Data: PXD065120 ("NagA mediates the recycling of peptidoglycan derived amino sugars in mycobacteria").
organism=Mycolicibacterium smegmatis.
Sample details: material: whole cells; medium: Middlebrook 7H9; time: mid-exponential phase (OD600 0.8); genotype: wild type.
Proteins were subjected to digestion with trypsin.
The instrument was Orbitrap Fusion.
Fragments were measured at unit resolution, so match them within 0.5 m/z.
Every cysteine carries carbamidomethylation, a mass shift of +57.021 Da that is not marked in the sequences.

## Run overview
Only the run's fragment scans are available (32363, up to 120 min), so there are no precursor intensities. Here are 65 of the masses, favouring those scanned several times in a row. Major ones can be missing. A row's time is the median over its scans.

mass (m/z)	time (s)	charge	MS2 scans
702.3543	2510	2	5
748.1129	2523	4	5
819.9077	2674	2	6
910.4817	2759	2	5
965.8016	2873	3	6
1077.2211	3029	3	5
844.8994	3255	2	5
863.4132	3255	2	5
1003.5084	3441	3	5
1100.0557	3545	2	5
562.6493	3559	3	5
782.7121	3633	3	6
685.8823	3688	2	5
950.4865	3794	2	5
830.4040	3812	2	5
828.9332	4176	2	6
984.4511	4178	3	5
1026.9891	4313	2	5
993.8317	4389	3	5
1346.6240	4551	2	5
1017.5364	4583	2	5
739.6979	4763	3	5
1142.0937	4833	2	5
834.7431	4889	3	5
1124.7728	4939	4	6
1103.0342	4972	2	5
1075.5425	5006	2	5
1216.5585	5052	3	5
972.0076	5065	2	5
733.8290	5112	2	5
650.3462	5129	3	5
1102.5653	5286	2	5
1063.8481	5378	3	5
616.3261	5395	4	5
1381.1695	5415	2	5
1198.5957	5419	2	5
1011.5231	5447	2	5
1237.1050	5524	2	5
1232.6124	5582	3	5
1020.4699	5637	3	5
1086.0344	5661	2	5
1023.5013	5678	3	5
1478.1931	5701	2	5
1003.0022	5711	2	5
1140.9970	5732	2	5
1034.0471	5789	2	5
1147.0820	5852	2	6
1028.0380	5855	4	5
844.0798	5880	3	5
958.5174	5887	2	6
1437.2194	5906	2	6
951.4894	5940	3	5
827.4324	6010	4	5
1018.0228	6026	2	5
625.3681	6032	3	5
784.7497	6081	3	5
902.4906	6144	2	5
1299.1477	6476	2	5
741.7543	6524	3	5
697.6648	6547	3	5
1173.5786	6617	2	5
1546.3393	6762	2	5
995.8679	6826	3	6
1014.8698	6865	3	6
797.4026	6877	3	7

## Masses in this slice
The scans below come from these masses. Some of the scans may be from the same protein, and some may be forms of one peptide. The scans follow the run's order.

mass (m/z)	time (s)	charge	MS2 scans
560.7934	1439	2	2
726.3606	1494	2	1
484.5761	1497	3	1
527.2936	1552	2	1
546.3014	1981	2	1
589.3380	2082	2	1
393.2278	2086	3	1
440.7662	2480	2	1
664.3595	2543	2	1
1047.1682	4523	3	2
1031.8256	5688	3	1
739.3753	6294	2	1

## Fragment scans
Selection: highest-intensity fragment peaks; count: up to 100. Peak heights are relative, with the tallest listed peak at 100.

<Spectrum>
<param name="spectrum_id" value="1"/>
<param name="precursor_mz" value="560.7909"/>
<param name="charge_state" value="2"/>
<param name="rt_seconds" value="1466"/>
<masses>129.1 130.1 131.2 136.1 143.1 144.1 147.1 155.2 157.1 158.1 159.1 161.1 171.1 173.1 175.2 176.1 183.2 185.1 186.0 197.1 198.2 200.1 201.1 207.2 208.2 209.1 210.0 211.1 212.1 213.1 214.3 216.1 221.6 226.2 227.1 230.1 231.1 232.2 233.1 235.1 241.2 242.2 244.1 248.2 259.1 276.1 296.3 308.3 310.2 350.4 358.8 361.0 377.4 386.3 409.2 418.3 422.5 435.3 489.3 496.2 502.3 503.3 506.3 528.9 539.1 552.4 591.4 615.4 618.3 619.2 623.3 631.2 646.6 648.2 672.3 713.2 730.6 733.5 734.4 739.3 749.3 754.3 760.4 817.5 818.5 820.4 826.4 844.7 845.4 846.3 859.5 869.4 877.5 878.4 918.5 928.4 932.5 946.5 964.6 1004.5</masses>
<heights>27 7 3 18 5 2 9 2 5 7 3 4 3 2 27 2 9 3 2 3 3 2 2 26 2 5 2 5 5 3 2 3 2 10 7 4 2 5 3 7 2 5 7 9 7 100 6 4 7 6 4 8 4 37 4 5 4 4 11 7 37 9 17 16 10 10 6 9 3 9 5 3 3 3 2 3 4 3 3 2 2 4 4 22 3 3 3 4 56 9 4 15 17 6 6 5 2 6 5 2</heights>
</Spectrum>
Candidates:
#1 AYDRIPETR (99%)
Protein: Tetratricopeptide TPR_2 (MSMEI_3492, I7FER1)
Explained peaks: y2 = 276.1, b7 = 845.4, y4 = 502.3, y6++ = 386.3, y1 = 175.2, a2 = 207.2, imm Y = 136.1, b4 = 506.3, y7-NH3 = 869.4, b4-NH3 = 489.3, y4 13C = 503.3, b5 = 619.2, y5 = 615.4, b7 13C = 846.3, b2 = 235.1, a8 = 918.5, b8 = 946.5, b8-H2O = 928.4, y1-H2O = 157.1

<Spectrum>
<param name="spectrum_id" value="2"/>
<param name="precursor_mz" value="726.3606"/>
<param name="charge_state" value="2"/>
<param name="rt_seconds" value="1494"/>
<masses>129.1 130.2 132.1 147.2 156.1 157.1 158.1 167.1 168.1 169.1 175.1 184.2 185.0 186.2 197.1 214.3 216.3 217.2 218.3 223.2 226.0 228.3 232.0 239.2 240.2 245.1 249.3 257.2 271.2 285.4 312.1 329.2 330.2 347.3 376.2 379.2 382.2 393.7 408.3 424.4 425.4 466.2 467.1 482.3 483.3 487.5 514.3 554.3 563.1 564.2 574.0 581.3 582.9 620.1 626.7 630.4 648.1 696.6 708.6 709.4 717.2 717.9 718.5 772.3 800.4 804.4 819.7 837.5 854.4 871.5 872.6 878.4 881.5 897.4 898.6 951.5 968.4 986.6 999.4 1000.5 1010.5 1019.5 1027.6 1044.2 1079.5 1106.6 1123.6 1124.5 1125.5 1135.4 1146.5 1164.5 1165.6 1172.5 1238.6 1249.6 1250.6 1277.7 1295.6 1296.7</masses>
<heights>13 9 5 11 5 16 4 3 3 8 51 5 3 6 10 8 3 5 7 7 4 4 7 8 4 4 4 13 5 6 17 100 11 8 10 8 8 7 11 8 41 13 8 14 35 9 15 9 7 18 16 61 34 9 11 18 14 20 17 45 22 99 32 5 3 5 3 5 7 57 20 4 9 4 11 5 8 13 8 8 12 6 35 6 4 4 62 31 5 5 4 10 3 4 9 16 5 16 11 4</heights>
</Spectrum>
Candidates:
#1 RGDHDVAFEHLR (99%)
Protein: Tetratricopeptide TPR_2 (MSMEI_3492, I7FER1)
Explained peaks: b3 = 329.2, precursor-H2O++ = 717.9, y9 = 1123.6, b5 = 581.3, y7 = 871.5, y1 = 175.1, y3 = 425.4, b9 = 1027.6, b10++ = 582.9, y9 13C = 1124.5, y7 13C = 872.6, b5-NH3 = 564.2, b3-NH3 = 312.1, y1-H2O = 157.1, a11 = 1249.6, b11 = 1277.7, b9++ = 514.3, y8 = 986.6, b4 = 466.2, a1 = 129.1, b9-NH3 = 1010.5, y3-NH3 = 408.3, y11 = 1295.6, b2-NH3 = 197.1, b10 = 1164.5, b7++ = 376.2, y10++ = 620.1, y10 = 1238.6, b8-NH3 = 881.5, y4 = 554.3, b2 = 214.3, y7-NH3 = 854.4, a2 = 186.2, y2-NH3 = 271.2, y9-NH3 = 1106.6, y11 13C = 1296.7, b10-H2O = 1146.5, b10 13C = 1165.6

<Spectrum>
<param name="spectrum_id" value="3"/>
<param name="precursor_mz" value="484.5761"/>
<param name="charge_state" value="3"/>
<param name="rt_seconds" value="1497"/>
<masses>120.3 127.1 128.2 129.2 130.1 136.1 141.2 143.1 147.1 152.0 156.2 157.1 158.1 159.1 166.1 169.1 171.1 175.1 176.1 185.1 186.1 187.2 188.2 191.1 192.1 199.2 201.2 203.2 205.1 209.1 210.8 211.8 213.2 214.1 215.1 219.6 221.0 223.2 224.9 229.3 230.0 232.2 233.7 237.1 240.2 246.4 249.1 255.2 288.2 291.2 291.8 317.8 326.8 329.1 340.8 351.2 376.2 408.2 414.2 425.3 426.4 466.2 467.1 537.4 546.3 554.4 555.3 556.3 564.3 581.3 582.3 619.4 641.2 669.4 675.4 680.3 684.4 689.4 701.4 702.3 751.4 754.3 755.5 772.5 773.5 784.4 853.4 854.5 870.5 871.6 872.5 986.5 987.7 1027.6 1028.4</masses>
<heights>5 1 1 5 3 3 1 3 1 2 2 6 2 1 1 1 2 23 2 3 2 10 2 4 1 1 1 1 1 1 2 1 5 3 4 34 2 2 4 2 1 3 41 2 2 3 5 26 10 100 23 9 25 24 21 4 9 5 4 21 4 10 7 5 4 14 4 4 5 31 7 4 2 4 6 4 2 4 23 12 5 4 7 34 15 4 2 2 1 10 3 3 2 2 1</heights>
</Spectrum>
Same neutral mass as scan 2, at another charge and at about the same time. Shared peaks include that scan's b4, b5, b7++, y1, y3, y4, y7 and y8.
Candidates:
#1 RGDHDVAFEHLR (99%)
Protein: Tetratricopeptide TPR_2 (MSMEI_3492, I7FER1)
Explained peaks: b5++ = 291.2, b4++ = 233.7, y6 = 772.5, b5 = 581.3, b3 = 329.1, y1 = 175.1, y5 = 701.4, y3 = 425.3, b6++ = 340.8, y6 13C = 773.5, y4 = 554.4, y5 13C = 702.3, y7 = 871.6, b4 = 466.2, y2 = 288.2, b7++ = 376.2, b5 13C = 582.3, y6-NH3 = 755.5, imm F = 120.3, y3++ = 213.2, b7 = 751.4, b5-NH3 = 564.3, a1 = 129.2, y3 13C = 426.4, b6 = 680.3, y4 13C = 555.3, y5++ = 351.2, y8 = 986.5, y7 13C = 872.5, y5-NH3 = 684.4

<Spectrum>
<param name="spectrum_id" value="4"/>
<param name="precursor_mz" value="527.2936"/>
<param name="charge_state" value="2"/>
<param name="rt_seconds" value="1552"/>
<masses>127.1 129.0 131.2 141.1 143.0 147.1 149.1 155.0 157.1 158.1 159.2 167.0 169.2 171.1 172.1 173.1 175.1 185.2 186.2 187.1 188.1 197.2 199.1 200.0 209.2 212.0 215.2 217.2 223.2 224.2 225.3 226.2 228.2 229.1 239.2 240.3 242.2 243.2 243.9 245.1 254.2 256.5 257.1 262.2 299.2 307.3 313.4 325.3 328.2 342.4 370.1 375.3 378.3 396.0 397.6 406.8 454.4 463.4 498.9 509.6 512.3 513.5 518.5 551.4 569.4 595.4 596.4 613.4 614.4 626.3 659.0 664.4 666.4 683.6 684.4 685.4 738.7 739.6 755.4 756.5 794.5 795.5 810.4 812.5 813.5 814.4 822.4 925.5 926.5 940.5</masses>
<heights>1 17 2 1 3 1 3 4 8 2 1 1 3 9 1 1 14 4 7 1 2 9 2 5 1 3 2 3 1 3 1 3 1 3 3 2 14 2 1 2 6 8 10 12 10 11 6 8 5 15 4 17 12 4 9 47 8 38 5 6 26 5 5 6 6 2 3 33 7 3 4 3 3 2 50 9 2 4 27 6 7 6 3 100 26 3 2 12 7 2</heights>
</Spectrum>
Candidates:
#1 GALGAATHLSR (99%)
Protein: Enoyl-CoA hydratase/isomerase (echA20, I7FTS8)
Explained peaks: y8 = 812.5, y6 = 684.4, y8++ = 406.8, y9++ = 463.4, y5 = 613.4, y7 = 755.4, y4 = 512.3, y8 13C = 813.5, y3 = 375.3, b2 = 129.0, y1 = 175.1, b3 = 242.2, y9 = 925.5, y7++ = 378.3, y2 = 262.2, y5++ = 307.3, b4 = 299.2, y6 13C = 685.4, y1-H2O = 157.1, y9 13C = 926.5, y5 13C = 614.4, y8-H2O = 794.5, y7 13C = 756.5, b5 = 370.1, y6-H2O = 666.4, y5-NH3 = 596.4, b3-H2O = 224.2, y5-H2O = 595.4, y2-NH3 = 245.1

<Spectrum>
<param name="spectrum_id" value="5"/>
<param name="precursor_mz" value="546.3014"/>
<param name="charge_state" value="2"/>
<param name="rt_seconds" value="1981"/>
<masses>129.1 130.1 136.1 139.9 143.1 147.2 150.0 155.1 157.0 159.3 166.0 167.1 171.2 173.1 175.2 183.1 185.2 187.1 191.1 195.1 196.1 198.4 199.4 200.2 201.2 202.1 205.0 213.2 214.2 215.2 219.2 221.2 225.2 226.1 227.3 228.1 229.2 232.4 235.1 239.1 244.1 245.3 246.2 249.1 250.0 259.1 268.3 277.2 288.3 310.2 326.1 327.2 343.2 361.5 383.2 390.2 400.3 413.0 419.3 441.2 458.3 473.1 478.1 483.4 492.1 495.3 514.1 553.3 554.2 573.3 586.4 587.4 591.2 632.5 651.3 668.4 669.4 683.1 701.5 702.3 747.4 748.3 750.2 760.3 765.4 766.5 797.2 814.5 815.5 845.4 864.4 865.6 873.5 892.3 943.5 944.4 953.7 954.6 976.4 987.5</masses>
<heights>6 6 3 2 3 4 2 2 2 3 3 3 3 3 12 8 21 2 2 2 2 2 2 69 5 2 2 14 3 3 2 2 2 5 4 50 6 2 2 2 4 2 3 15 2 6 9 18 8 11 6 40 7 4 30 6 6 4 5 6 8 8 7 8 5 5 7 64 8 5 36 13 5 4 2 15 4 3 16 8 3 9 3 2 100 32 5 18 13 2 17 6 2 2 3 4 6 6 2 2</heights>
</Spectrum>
Candidates:
#1 NLVPDAGHLR (99%)
Protein: Tetratricopeptide TPR_2 (MSMEI_3492, I7FER1)
Explained peaks: y7 = 765.4, a2 = 200.2, y5 = 553.3, b2 = 228.1, b3 = 327.2, y7 13C = 766.5, y7++ = 383.2, y5++ = 277.2, y8 = 864.4, y6 = 668.4, y1 = 175.2, b3-NH3 = 310.2, y7-NH3 = 748.3, y5 13C = 554.2, y2 = 288.3, y8 13C = 865.6, y6 13C = 669.4, y7-H2O = 747.4

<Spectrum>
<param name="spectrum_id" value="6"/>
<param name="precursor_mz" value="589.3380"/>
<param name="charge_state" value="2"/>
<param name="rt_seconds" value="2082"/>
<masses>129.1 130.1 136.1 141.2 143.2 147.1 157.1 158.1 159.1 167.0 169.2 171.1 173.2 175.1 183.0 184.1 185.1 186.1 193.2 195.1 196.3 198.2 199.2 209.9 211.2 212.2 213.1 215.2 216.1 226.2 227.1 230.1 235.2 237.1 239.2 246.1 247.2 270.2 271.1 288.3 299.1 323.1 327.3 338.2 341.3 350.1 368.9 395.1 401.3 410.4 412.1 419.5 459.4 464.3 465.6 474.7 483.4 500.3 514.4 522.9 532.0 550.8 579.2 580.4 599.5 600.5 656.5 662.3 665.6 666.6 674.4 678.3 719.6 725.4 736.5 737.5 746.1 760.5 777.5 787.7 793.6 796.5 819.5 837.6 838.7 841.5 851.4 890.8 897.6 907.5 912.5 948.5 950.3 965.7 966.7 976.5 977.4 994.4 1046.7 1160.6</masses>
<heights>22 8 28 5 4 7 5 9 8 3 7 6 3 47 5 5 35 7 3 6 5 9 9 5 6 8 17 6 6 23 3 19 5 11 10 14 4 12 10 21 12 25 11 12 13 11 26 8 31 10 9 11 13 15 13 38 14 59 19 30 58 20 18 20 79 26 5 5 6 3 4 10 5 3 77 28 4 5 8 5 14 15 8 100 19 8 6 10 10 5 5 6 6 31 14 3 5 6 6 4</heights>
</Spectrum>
Candidates:
#1 DPQTHVVILR (99%)
Protein: Enoyl-CoA hydratase/isomerase (echA20, I7FTS8)
Explained peaks: y7 = 837.6, y5 = 599.5, y6 = 736.5, y4 = 500.3, y9++ = 532.0, y1 = 175.1, a2 = 185.1, y8 = 965.7, y3 = 401.3, y6 13C = 737.5, y5 13C = 600.5, y6++ = 368.9, b3-H2O = 323.1, y2 = 288.3, precursor-H2O++ = 580.4, y7 13C = 838.7, b5 = 579.2, b2 = 213.1, y8 13C = 966.7, y8++ = 483.4, b3 = 341.3, y2-H2O = 270.2, y7++ = 419.5, b6 = 678.3, y1-NH3 = 158.1, b7 = 777.5, y7-H2O = 819.5, b2-H2O = 195.1, y8-NH3 = 948.5, y1-H2O = 157.1

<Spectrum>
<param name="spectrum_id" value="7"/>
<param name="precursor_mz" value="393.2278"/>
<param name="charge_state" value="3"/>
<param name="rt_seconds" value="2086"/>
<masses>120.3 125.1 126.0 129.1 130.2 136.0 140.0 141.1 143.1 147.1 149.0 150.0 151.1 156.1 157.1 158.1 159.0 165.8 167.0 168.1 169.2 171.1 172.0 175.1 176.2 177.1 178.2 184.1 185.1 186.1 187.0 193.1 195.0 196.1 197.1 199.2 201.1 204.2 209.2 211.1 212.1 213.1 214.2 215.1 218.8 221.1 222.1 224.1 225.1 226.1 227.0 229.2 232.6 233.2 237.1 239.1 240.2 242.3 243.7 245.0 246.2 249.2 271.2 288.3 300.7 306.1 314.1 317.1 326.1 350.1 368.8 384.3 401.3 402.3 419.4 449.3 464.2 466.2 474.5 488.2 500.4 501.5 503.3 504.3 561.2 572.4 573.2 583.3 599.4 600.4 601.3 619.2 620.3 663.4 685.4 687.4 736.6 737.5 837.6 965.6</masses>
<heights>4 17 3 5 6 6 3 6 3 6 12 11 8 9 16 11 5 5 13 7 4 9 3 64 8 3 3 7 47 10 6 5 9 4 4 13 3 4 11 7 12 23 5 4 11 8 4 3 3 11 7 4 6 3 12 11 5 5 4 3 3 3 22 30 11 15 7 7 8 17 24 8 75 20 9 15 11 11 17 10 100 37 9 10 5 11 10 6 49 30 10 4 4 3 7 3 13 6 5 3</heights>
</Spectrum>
Same neutral mass as scan 6, at another charge and at about the same time. Shared peaks include that scan's y3, y4, y5, y6, y6++, y7, y7++ and y8.
Candidates:
#1 DPQTHVVILR (99%)
Protein: Enoyl-CoA hydratase/isomerase (echA20, I7FTS8)
Explained peaks: y4 = 500.4, y3 = 401.3, y1 = 175.1, y5 = 599.4, a2 = 185.1, y4 13C = 501.5, y2 = 288.3, y6++ = 368.8, b2 = 213.1, y2-NH3 = 271.2, y3 13C = 402.3, y8-H2O++ = 474.5, y1-H2O = 157.1, y6 = 736.6, y5++ = 300.7, y7++ = 419.4, b2-H2O = 195.0, y3-NH3 = 384.3, y6 13C = 737.5, b5-H2O = 561.2, y7 = 837.6, y8 = 965.6

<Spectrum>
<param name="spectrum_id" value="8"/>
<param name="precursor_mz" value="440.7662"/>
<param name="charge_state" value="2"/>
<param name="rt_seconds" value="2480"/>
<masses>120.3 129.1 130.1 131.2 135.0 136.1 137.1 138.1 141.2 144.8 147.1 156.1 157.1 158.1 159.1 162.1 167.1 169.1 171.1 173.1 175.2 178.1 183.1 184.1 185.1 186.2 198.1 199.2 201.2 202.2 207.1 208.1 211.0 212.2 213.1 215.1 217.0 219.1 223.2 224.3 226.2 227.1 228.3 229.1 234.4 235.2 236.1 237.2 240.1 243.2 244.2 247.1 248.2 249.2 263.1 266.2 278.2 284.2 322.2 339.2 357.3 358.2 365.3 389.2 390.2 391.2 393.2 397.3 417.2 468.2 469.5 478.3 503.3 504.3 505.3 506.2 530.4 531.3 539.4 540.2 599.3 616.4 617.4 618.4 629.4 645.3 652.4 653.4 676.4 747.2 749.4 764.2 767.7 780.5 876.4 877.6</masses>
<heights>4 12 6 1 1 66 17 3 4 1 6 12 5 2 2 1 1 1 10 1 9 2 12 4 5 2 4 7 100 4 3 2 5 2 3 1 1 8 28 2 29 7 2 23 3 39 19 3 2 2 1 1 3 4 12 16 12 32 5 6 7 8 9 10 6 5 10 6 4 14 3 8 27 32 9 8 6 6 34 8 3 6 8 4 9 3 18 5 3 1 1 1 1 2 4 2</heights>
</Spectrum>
Candidates:
#1 DLIAALHK (99%)
Protein: Tetratricopeptide TPR_2 (MSMEI_3492, I7FER1)
Explained peaks: a2 = 201.2, y5 = 539.4, y2 = 284.2, b2 = 229.1, y6 = 652.4, y2-H2O = 266.2, y4 = 468.2, y1-H2O = 129.1, y5 13C = 540.2, y1 = 147.1, y3 = 397.3, y6 13C = 653.4, b2-H2O = 211.0

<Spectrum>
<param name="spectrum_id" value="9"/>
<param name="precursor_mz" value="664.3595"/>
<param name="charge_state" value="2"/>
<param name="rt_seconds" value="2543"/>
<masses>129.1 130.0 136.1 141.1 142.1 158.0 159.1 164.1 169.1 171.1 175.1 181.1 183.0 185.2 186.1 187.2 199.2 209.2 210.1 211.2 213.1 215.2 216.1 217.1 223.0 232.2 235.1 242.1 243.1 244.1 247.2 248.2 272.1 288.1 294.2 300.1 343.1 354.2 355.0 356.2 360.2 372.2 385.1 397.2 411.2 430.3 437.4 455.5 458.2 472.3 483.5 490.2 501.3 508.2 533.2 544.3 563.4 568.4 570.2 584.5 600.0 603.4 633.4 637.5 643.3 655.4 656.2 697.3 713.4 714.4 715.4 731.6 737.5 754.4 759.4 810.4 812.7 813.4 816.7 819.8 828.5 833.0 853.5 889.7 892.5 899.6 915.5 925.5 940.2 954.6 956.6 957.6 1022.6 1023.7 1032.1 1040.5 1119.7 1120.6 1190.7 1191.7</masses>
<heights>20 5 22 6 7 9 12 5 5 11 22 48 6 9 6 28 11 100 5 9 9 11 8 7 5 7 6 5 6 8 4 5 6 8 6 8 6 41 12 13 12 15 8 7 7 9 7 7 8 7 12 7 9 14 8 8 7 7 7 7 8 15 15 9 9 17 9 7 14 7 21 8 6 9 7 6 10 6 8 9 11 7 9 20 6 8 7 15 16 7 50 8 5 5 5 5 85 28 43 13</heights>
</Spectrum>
Candidates:
#1 HAYGALLLEQGR (99%)
Protein: Tetratricopeptide TPR_2 (MSMEI_3492, I7FER1)
Explained peaks: b2 = 209.2, y10 = 1119.7, y9 = 956.6, a2 = 181.1, y11 = 1190.7, b3-H2O = 354.2, y10 13C = 1120.6, y1 = 175.1, imm Y = 136.1, y6 = 715.4, precursor-H2O++ = 655.4, b3 = 372.2, y11 13C = 1191.7, y3 = 360.2, b3-H2O 13C = 355.0, y7 = 828.5, y9 13C = 957.6, y8 = 899.6, y2 = 232.2, b4-H2O = 411.2, y3-NH3 = 343.1

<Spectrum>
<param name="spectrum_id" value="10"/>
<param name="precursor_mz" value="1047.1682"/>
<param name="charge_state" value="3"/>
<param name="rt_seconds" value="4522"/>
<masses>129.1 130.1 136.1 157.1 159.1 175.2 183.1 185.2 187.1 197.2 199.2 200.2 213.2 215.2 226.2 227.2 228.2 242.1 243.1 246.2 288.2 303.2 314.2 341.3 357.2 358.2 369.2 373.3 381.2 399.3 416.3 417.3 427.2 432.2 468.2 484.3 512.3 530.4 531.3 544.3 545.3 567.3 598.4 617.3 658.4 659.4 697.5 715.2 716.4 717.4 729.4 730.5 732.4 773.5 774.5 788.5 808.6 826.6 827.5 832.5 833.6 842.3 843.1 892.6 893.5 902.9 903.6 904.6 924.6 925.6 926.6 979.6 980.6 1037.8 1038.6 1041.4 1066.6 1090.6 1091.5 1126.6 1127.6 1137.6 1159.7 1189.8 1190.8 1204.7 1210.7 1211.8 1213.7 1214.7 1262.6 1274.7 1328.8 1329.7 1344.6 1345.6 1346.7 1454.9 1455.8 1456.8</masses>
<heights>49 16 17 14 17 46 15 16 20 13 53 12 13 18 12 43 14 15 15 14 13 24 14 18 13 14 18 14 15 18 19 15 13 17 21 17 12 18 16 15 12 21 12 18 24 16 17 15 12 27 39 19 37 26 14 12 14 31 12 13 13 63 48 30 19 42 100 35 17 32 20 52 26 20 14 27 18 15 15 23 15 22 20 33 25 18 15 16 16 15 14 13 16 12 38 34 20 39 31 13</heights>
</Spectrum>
Candidates:
#1 RFPTDDPEDTEALLAGHHAYADAMVAVAR (90%)
Protein: Tetratricopeptide TPR_2 (MSMEI_3492, I7FER1)
Explained peaks: y9 = 903.6, a1 = 129.1, y1 = 175.2, b6 = 732.4, y9 13C = 904.6, y7 = 717.4, precursor-H2O+++ = 1041.4, y11 = 1137.6, b19++ = 1037.8, y4 = 416.3, b5 = 617.3, y10 = 1066.6, y23++ = 1204.7, y4-NH3 = 399.3, imm Y = 136.1, a3 = 373.3, y2 = 246.2, y1-H2O = 157.1, y12 = 1274.7, y8 = 832.5

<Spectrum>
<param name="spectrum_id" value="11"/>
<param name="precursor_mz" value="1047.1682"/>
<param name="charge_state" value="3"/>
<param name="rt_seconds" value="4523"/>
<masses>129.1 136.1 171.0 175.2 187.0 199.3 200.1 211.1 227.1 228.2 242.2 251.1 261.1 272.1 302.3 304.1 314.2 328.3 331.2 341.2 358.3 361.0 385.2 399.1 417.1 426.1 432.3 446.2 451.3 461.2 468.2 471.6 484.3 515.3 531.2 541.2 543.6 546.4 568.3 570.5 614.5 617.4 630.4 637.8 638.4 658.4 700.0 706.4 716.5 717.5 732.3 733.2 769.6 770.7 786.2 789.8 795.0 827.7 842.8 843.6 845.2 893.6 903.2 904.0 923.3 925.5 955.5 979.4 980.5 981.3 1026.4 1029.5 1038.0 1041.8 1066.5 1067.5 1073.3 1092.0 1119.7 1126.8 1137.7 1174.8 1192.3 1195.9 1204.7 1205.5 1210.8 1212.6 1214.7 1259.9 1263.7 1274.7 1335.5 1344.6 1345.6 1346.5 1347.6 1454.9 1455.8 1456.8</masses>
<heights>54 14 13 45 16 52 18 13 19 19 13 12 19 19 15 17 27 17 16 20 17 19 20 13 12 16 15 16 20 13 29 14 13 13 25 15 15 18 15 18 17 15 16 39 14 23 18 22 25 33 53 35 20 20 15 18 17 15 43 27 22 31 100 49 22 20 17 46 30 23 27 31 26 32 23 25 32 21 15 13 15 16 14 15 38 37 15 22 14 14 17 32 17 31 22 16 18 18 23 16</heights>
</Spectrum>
Same precursor as scan 10 and at about the same time. Recurring here: scan 10's b6, y1, y7, y9, y10, y11, y12 and y23++.
Candidates:
#1 RFPTDDPEDTEALLAGHHAYADAMVAVAR (99%)
Protein: Tetratricopeptide TPR_2 (MSMEI_3492, I7FER1)
Explained peaks: y9 = 903.2, a1 = 129.1, b6 = 732.3, y9 13C = 904.0, y1 = 175.2, y12++ = 637.8, y23++ = 1204.7, y7 = 717.5, b9 = 1073.3, y12 = 1274.7, y10 = 1066.5, y13++ = 706.4, y21++ = 1092.0, y15++ = 770.7, b2 = 304.1, b5 = 617.4, y11 = 1137.7, imm Y = 136.1, y5 = 515.3, b4-H2O or y14-H2O+++ = 484.3

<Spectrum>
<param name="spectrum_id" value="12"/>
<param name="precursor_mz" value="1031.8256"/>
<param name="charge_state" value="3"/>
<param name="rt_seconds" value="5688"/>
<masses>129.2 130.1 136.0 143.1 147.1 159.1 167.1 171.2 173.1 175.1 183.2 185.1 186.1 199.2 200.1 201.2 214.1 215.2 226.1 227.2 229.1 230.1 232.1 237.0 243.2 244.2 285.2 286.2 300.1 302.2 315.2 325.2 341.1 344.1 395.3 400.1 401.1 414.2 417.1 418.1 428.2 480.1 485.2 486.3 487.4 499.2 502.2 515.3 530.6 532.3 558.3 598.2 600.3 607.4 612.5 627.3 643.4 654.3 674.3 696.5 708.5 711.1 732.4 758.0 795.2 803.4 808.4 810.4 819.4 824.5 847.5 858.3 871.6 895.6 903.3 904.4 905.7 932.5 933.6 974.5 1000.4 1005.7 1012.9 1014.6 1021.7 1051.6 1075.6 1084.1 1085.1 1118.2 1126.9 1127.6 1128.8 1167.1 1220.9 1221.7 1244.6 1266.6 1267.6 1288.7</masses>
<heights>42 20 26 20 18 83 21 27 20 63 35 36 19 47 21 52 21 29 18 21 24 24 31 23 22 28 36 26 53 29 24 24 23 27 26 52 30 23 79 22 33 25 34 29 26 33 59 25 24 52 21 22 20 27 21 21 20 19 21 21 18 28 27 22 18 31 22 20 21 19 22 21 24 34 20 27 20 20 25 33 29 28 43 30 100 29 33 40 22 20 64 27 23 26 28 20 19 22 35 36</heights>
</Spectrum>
Candidates:
#1 WDDLIAEPLPSDQALYCTTTATVHYGR (99%)
Protein: Tetratricopeptide TPR_2 (MSMEI_3492, I7FER1)
Explained peaks: imm W = 159.1, b3 = 417.1, y1 = 175.1, y4 = 532.3, y2 = 232.1, y7 = 803.4, b2 = 302.2, y9 = 1005.7, y6 = 732.4, y8 = 904.4, imm Y = 136.0, y3 = 395.3, y4-NH3 or y13+++ = 515.3, y15++ = 871.6, b3 13C = 418.1, y11 = 1266.6, y2-H2O = 214.1, b5 = 643.4

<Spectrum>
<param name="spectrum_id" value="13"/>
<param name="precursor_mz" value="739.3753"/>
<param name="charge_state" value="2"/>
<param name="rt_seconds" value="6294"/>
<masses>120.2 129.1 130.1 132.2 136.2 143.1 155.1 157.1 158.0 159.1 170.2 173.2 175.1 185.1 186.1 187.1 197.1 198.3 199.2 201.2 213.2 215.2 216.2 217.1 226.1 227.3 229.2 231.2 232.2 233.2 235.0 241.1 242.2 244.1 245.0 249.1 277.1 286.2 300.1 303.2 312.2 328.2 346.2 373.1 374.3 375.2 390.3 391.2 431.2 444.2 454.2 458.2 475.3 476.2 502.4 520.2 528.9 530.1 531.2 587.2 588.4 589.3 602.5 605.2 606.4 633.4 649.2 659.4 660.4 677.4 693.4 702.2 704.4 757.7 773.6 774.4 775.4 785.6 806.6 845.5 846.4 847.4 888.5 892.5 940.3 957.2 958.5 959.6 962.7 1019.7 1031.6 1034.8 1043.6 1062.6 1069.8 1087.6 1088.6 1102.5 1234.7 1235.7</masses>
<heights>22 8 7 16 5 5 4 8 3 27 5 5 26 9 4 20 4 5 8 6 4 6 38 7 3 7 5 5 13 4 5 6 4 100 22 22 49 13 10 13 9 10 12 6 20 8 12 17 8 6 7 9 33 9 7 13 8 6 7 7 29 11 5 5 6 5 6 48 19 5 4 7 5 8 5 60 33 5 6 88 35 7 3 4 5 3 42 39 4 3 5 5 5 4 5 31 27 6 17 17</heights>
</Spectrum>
Candidates:
#1 GWFELADAITAAGR (99%)
Protein: Enoyl-CoA hydratase/isomerase (echA20, I7FTS8)
Explained peaks: b2 = 244.1, y9 = 845.5, y8 = 774.4, y7 = 659.4, y10 = 958.5, a2 = 216.2, y9 13C = 846.4, y8 13C = 775.4, y5 = 475.3, y11 = 1087.6, y6 = 588.4, imm W = 159.1, y11 13C = 1088.6, y1 = 175.1, imm F = 120.2, y4 = 374.3, y7 13C = 660.4, b3 = 391.2, y12 = 1234.7, y3 = 303.2, y3-NH3 = 286.2, y2 = 232.2, b4 = 520.2, y6 13C = 589.3, y5-NH3 = 458.2, y5 13C = 476.2, y1-H2O = 157.1, b3-H2O = 373.1, y2-NH3 = 215.2, b5 = 633.4, a5 = 605.2, b6 = 704.4, b2-H2O = 226.1

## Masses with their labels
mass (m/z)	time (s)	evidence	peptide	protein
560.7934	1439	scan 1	AYDRIPETR	Tetratricopeptide TPR_2 (I7FER1)
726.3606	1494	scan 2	RGDHDVAFEHLR	Tetratricopeptide TPR_2 (I7FER1)
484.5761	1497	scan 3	RGDHDVAFEHLR	Tetratricopeptide TPR_2 (I7FER1)
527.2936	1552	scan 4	GALGAATHLSR	echA20
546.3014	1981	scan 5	NLVPDAGHLR	Tetratricopeptide TPR_2 (I7FER1)
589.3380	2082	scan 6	DPQTHVVILR	echA20
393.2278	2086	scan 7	DPQTHVVILR	echA20
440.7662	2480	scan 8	DLIAALHK	Tetratricopeptide TPR_2 (I7FER1)
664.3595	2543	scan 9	HAYGALLLEQGR	Tetratricopeptide TPR_2 (I7FER1)
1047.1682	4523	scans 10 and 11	RFPTDDPEDTEALLAGHHAYADAMVAVAR	Tetratricopeptide TPR_2 (I7FER1)
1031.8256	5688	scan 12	WDDLIAEPLPSDQALYCTTTATVHYGR	Tetratricopeptide TPR_2 (I7FER1)
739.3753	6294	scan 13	GWFELADAITAAGR	echA20

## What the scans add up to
- Scans 1, 2, 3, 5, 8, 9, 10, 11 and 12: 7 peptides of Tetratricopeptide TPR_2 (MSMEI_3492, I7FER1). These scans cover residues 128-164, 250-259, 367-393, 416-424, 450-461 and 484-495 of its 577 residues.
- Scans 4, 6, 7 and 13: 3 peptides of Enoyl-CoA hydratase/isomerase (echA20, I7FTS8). These scans cover residues 29-52 and 135-145 of its 251 residues.